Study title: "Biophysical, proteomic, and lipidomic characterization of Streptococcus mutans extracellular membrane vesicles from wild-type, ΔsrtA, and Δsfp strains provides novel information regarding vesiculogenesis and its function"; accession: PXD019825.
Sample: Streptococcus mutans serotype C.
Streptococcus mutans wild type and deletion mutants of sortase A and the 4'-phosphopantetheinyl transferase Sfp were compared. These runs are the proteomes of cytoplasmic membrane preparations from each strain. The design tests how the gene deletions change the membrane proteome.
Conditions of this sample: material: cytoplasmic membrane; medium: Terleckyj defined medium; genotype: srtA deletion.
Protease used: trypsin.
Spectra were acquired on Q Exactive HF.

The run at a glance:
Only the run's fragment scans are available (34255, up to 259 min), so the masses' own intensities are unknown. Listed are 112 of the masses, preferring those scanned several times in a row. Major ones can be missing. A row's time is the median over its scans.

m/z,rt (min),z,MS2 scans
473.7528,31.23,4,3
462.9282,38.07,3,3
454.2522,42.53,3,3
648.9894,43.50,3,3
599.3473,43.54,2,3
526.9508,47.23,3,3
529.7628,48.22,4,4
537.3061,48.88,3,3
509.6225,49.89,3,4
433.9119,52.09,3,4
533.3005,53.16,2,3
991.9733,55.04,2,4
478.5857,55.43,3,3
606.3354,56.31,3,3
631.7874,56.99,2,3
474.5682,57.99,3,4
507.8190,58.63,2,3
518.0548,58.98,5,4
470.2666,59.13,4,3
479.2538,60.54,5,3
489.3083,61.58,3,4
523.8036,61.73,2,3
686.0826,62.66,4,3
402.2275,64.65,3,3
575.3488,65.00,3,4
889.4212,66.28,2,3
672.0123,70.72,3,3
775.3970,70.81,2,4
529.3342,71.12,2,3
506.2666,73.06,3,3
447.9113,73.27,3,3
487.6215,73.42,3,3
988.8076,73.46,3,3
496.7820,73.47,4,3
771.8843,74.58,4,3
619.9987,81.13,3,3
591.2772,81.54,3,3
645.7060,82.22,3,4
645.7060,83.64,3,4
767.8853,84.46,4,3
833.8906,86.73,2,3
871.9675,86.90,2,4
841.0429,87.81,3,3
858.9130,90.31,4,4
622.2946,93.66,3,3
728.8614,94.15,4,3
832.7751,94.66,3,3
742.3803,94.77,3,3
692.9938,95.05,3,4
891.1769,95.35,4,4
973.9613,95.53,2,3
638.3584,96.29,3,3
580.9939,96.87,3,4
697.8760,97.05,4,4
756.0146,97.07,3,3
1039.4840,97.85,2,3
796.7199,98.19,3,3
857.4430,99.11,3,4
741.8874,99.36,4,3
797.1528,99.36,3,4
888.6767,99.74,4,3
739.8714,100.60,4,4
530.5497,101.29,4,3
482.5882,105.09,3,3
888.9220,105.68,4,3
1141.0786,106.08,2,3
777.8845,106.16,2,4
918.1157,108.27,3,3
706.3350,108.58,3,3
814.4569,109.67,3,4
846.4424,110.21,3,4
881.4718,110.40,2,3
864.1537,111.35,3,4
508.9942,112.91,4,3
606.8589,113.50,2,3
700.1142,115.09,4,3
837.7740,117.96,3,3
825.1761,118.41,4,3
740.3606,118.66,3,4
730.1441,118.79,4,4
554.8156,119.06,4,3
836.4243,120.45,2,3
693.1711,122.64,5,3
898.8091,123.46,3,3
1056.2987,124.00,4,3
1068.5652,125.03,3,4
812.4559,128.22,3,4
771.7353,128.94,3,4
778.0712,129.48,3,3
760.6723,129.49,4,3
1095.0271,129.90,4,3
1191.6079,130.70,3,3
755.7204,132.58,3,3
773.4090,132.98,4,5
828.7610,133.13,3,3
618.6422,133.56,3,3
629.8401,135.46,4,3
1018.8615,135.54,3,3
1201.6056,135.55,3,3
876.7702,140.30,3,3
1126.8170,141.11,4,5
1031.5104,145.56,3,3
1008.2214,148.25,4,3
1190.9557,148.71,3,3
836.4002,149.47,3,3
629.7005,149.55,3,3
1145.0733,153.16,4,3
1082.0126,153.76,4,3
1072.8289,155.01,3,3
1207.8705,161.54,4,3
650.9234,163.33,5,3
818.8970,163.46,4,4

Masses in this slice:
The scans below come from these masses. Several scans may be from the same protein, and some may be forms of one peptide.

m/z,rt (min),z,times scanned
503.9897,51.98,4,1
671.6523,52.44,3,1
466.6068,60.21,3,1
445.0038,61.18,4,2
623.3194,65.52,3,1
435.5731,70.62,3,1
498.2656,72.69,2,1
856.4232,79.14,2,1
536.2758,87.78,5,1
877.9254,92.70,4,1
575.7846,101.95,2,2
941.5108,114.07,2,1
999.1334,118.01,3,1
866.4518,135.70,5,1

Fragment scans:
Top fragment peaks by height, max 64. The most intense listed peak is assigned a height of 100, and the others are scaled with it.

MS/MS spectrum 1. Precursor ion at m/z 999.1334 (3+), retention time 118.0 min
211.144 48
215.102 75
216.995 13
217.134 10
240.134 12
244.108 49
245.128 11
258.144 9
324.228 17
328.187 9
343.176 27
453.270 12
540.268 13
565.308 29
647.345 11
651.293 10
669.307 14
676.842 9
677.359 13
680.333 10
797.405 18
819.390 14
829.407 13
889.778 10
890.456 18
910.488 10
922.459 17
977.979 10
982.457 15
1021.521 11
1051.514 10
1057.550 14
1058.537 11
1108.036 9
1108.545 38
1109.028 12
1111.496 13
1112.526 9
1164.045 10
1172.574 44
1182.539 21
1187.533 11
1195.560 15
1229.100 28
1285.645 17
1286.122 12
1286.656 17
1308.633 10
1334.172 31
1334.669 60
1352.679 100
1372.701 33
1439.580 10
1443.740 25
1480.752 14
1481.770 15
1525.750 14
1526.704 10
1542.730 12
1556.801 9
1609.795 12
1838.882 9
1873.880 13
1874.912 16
Peak identities: b2 (244.108), y2-H2O (258.144), b3 (343.176), y4 (540.268), y5-H2O (651.293), y5 (669.307), y6 (797.405), y7 (910.488), y8 (1057.550), b22++ (1164.045), y9 (1172.574), y10 (1285.645), y10 M+1 (1286.656), y11 (1372.701), b14 (1439.580), y12 (1443.740), y13 (1556.801), y16 (1873.880)
Assignment: WGVAC(cam)GTATAFSDDLASIDFIKETYEK, 90%
Probably co-isolated: DVLPIIENFDTQEKPFSVLEDKFDR (3+), giving b2 (215.102), b3 (328.187), y4 (565.308), y5 (680.333), y7 (922.459), y8 (1021.521), y11 (1352.679)

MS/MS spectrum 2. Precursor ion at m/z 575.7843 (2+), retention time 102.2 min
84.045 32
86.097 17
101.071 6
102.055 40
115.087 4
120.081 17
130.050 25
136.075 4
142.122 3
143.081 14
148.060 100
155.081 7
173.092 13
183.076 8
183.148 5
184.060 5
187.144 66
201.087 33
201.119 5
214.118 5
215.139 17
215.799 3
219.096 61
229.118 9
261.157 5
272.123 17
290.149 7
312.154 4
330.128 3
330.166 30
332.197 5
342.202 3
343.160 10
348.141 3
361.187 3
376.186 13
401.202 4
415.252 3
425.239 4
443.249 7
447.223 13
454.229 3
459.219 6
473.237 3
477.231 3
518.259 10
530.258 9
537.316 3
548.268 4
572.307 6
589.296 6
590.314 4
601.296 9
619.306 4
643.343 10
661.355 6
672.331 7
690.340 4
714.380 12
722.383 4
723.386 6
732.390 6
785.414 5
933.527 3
Peak identities: E-H2O immonium (84.045), L/I immonium (86.097), E immonium (102.055), int(AA-CO) (115.087), F immonium (120.081), y1-H2O (130.050), int(AA) (143.081), y1 (148.060), a2 (187.144), y2-H2O (201.087), int(AAA) (214.118), b2 (215.139), y2 (219.096), int(ID) (229.118), int(LF) (261.157), int(AAE) (272.123), int(FAA) (290.149), b3-H2O (312.154), y3-H2O (330.128), b3 (330.166), int(LFA) (332.197), int(IDL) (342.202), int(AAAE) (343.160), y3 (348.141), int(FAAA) (361.187), int(DLF) (376.186), a4 (415.252), b4-H2O (425.239), b4 (443.249), int(DLFA) (447.223), b5-H2O (572.307), b5 (590.314), b6-H2O (643.343), b6 (661.355), b7-H2O (714.380), b7 (732.390), b8-H2O (785.414)
Assignment: TIDLFAAAEAE, 99%

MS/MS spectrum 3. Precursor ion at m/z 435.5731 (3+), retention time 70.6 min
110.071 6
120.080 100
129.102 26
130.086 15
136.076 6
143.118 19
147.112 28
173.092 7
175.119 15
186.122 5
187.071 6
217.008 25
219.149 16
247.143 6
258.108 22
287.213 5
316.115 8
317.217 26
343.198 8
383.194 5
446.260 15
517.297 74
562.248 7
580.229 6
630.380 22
Peak identities: F immonium (120.080), y1-H2O (129.102), y1-NH3 (130.086), y1 (147.112), int(EG) (187.071), a2 (219.149), b2 (247.143), int(AEG) (258.108), int(EEG) (316.115), y3 (317.217), y4 (446.260), y5 (517.297), b5 (562.248), y6 (630.380)
Assignment: FVEEGLIAEGIK, 99%

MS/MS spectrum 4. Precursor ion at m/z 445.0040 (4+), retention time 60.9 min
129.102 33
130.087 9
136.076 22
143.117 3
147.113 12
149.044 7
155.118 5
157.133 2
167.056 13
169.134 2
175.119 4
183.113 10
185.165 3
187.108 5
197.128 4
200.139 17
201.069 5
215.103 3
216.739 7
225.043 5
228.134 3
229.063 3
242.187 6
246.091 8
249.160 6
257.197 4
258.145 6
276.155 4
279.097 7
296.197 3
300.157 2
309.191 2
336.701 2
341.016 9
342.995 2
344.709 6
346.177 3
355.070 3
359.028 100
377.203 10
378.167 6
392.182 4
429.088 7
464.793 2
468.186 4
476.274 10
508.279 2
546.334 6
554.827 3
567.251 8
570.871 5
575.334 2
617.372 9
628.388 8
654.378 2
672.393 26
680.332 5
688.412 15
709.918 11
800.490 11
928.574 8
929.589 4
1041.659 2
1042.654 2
Peak identities: y1-H2O (129.102), y1-NH3 (130.087), Y immonium (136.076), y1 (147.113), b2-NH3 (229.063), b2 (246.091), y2-H2O (258.145), y2 (276.155), int(PVV) (296.197), y6++ (336.701), y3 (377.203), int(YDV) (378.167), int(LYD) (392.182), y8++ (464.793), y4 (476.274), y10++ (570.871), y5 (575.334), y11++ (628.388), y6-H2O (654.378), y6 (672.393), y12++ (709.918), y7 (800.490), y8 (928.574), y9 (1041.659), y9 M+1 (1042.654)
Assignment: MNLYDVIKKPVVTEK, 99%
Probably co-isolated: VSHQDILDAIAASGVKR (4+), giving y1 (175.119), b2 (187.108), y5 (546.334), b5 (567.251), y6 (617.372), b6 (680.332), y7 (688.412)

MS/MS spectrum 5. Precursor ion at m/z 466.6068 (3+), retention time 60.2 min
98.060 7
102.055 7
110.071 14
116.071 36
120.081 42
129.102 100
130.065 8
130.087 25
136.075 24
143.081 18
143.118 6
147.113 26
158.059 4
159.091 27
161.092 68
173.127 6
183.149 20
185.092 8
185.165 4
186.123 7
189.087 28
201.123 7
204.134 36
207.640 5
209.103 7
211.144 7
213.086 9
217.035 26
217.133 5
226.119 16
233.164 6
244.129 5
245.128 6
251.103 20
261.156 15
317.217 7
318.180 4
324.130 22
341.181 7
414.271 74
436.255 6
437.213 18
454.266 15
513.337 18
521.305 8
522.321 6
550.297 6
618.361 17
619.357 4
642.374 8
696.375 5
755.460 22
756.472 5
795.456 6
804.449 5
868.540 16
Peak identities: none made
Assignment: unknown

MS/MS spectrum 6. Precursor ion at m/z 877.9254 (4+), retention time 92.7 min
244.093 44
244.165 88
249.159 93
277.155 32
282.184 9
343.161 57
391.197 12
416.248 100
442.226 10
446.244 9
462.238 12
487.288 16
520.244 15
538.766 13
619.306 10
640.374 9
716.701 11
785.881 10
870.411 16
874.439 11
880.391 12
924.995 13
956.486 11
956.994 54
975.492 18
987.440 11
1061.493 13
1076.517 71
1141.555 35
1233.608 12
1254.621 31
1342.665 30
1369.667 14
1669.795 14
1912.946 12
Peak identities: none made
Assignment: not identified

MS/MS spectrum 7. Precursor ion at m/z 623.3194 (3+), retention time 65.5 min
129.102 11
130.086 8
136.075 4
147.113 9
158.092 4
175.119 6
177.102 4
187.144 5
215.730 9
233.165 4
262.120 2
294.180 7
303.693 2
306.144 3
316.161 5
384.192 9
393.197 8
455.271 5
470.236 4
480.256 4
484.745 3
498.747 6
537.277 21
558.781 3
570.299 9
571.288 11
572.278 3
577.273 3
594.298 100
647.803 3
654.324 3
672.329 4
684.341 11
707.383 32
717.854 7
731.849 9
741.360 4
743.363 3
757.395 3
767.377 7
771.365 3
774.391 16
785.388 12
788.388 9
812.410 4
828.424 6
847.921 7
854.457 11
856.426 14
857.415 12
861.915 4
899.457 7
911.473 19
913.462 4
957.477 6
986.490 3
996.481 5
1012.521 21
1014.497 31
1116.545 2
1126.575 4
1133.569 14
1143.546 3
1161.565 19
Peak identities: y1-NH3 (158.092), y1 (175.119), int(GGF) (262.120), int(TGF) (306.144), y3-NH3 (316.161), b7-H2O++ (384.192), b7++ (393.197), b4 (455.271), b9-H2O++ (470.236), y4 (480.256), b10-H2O++ (498.747), y5 (537.277), b5 (570.299), y17+++ (571.288), b11-H2O++ (572.278), y6-NH3 (577.273), y6 (594.298), b6 (684.341), y7 (707.383), a7 (757.395), b7-H2O (767.377), y15++ (771.365), b7 (785.388), y8 (854.457), b8 (856.426), y9 (911.473), b9 (957.477), b10-H2O (996.481), y10 (1012.521), b10 (1014.497), a11 (1133.569), b11-H2O (1143.546), b11 (1161.565)
Assignment: RLGQDNTATGFIGGFTGR, 99%

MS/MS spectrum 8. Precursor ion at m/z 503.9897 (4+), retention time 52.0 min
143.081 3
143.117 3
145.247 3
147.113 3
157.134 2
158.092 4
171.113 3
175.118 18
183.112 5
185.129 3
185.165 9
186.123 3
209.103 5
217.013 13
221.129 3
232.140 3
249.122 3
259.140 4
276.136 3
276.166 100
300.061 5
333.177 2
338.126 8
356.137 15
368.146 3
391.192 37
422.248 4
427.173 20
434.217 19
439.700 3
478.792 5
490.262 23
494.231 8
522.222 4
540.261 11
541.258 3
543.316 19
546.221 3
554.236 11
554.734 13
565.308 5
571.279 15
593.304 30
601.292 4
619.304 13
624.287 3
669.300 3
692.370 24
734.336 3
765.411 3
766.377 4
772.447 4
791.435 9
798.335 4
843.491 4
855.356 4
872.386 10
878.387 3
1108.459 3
Peak identities: int(AL-CO) (157.134), y1-NH3 (158.092), y1 (175.118), int(AL) (185.129), int(GK) (186.123), int(HA) (209.103), int(TF-CO) (221.129), int(TF) (249.122), y2-NH3 (259.140), y2 (276.166), b3-H2O (338.126), b3 (356.137), y3 (391.192), b4 (427.173), y7++ (434.217), y4 (490.262), b5 (540.261), y9-NH3++ (571.279), y5-H2O (601.292), y5 (619.304), b11++ (624.287), b6 (669.300), y6 (766.377), b7 (798.335), b8 (855.356)
Assignment: SMHALEEGKYTFEVDTR, 99%
Probably co-isolated: HGIEGVVVIGGDGSYHGAMR (4+), giving b5 (494.231), b6 (593.304), b7 (692.370), y6 (734.336), b8 (791.435), y8 (878.387)

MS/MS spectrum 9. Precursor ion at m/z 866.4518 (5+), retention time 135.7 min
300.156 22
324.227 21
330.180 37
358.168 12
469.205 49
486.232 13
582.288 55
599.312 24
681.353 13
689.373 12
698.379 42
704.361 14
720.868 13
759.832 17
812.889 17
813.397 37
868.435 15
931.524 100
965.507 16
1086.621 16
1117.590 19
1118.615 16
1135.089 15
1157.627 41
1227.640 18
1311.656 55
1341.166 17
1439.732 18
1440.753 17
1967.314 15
Peak identities: int(LDA) (300.156), int(PLL) (324.227), b4 (358.168), b5-NH3 (469.205), b5 (486.232), b6-NH3 (582.288), b6 (599.312), b7-NH3 (681.353), b7 (698.379), y16++ (931.524), y25+++ (965.507), y11 (1311.656), y12 (1439.732)
Assignment: QTGAQIVC(cam)DFEGQTLLDALDYQPLLVKPNNHELEAIFK, 60%

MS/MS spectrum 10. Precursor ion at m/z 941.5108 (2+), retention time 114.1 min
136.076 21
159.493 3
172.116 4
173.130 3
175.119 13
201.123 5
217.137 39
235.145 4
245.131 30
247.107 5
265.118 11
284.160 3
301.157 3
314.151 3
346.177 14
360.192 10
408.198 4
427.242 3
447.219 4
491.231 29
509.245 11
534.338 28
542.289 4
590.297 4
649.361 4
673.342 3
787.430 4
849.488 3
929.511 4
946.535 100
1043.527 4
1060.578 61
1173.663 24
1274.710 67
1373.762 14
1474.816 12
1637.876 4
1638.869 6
Peak identities: Y immonium (136.076), int(TV-CO) (173.130), y1 (175.119), int(TV) (201.123), a2 (217.137), b2 (245.131), int(YT-H2O) (247.107), int(YT) (265.118), b3 (408.198), b4-H2O (491.231), b4 (509.245), y4 (534.338), b5-H2O (590.297), y5 (649.361), y7 (849.488), y8-NH3 (929.511), y8 (946.535), y9 (1060.578), y10 (1173.663), y11 (1274.710), y12 (1373.762), y13 (1474.816), y14 (1637.876), y14 M+1 (1638.869)
Assignment: MIYTVTLNPSIDFIVR, 99%

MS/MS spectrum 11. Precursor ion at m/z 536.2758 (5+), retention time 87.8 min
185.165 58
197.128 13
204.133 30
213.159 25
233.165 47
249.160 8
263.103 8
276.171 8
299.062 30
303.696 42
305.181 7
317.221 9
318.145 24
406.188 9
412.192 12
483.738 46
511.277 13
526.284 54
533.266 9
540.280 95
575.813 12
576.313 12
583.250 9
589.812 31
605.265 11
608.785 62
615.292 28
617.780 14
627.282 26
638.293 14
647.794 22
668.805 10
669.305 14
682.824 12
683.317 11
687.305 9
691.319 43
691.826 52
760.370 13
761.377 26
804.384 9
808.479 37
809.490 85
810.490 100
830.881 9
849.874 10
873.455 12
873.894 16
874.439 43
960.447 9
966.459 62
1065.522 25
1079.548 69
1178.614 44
Peak identities: none made
Assignment: none found

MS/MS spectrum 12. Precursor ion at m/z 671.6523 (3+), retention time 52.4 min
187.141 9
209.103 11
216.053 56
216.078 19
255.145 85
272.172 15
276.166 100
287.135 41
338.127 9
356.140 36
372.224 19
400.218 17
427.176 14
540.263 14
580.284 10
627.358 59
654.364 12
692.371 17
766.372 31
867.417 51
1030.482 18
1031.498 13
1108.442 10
Same neutral mass as scan 8, in a different charge state and at about the same time. The peaks in common include scan 8's b3, b4, b5, y2 and y6.
Peak identities: int(HA) (209.103), y2 (276.166), b3-H2O (338.127), b3 (356.140), b4 (427.176), b5 (540.263), y6 (766.372), y7 (867.417), y8 (1030.482)
Assignment: SMHALEEGKYTFEVDTR, 90%

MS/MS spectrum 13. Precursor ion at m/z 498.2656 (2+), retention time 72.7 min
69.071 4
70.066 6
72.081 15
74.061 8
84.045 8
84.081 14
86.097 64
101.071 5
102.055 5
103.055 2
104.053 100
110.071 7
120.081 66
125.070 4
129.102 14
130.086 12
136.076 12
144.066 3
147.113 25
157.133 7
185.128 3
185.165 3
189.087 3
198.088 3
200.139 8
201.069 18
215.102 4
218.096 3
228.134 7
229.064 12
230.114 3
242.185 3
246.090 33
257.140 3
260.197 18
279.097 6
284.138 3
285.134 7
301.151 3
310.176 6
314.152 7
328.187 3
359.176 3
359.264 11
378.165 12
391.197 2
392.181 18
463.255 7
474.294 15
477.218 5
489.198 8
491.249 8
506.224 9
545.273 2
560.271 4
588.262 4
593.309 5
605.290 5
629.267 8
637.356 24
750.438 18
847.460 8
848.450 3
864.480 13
Against scan 4, the neutral mass is about 781.47 Da lighter. The peaks in common include scan 4's b2 and y1. Shifted by that mass: scan 4's y9 to 260.197 (y2 here).
Peak identities: V immonium (72.081), K-NH3 immonium (84.081), L/I immonium (86.097), M immonium (104.053), y1-H2O (129.102), y1-NH3 (130.086), Y immonium (136.076), y1 (147.113), int(NL-CO) (200.139), int(DV) (215.102), a2 (218.096), int(NL) (228.134), b2-NH3 (229.064), y2-H2O (242.185), b2 (246.090), y2 (260.197), int(YD) (279.097), y5-H2O++ (310.176), int(DVI) (328.187), b3 (359.176), y3 (359.264), int(YDV) (378.165), int(NLY) (391.197), int(LYD) (392.181), y4 (474.294), int(LYDV) (491.249), int(NLYD) (506.224), y5 (637.356), y6 (750.438), y7-NH3 (847.460), y7 (864.480)
Assignment: MNLYDVIK, 99%

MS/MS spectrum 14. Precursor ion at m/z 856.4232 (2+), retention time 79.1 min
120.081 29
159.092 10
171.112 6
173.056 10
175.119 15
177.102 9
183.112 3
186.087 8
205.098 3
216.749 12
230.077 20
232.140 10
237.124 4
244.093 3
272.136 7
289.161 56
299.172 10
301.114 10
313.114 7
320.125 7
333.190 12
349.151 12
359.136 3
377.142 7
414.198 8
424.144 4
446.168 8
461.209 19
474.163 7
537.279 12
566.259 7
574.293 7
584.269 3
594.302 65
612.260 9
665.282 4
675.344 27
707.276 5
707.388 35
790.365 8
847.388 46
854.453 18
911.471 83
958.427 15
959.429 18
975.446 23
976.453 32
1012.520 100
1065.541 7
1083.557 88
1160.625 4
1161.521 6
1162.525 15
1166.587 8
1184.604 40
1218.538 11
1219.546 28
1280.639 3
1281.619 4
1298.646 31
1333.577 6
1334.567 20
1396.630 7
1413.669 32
Against scan 7, this peptide measures about 156.10 Da lighter. The peaks in common include scan 7's y1, y5, y6, y7, y8, y9 and y10. Shifted by that mass: scan 7's b4 to 299.172 (b3 here), b5 to 414.198 (b4 here).
Peak identities: F immonium (120.081), b2 (171.112), y1 (175.119), int(GF-CO) (177.102), int(GQ) (186.087), int(GF) (205.098), int(DN) (230.077), y2 (232.140), int(QD) (244.093), b3 (299.172), int(GQD) (301.114), y3 (333.190), b4 (414.198), y5 (537.279), y6 (594.302), b6-NH3 (612.260), y7 (707.388), y8 (854.453), y9 (911.471), y10 (1012.520), y11-H2O (1065.541), y11 (1083.557), y12-H2O (1166.587), y12 (1184.604), y13-H2O (1280.639), y13-NH3 (1281.619), y13 (1298.646), y14 (1413.669)
Assignment: LGQDNTATGFIGGFTGR, 99%

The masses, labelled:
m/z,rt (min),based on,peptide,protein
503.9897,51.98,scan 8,SMHALEEGKYTFEVDTR,rplW
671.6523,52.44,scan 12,SMHALEEGKYTFEVDTR,rplW
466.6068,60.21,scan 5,unassigned,-
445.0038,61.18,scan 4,MNLYDVIKKPVVTEK,rplW
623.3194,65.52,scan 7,RLGQDNTATGFIGGFTGR,fxpB
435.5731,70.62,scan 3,FVEEGLIAEGIK,fxpB
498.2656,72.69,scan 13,MNLYDVIK,rplW
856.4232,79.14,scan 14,LGQDNTATGFIGGFTGR,fxpB
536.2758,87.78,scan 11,unassigned,-
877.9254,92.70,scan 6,unassigned,-
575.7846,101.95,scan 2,TIDLFAAAEAE,rplW
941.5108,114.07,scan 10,MIYTVTLNPSIDFIVR,fxpB
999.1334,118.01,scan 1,WGVAC(cam)GTATAFSDDLASIDFIKETYEK,fxpB
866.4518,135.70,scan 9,QTGAQIVC(cam)DFEGQTLLDALDYQPLLVKPNNHELEAIFK (uncertain),"fxpB, if the peptide is right"

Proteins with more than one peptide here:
- Scans 1, 3, 7, 10 and 14: 5 peptides of Tagatose-6-phosphate kinase (fxpB, Q8KWU0). These scans cover residues 1-16, 48-77 and 271-297 of its 303 residues. Scan 9 may belong here too.
- Scans 2, 4, 8, 12 and 13: 4 peptides of Large ribosomal subunit protein uL23 (rplW, A0AAX1K133). These scans cover residues 1-32 and 89-99 of its 99 residues.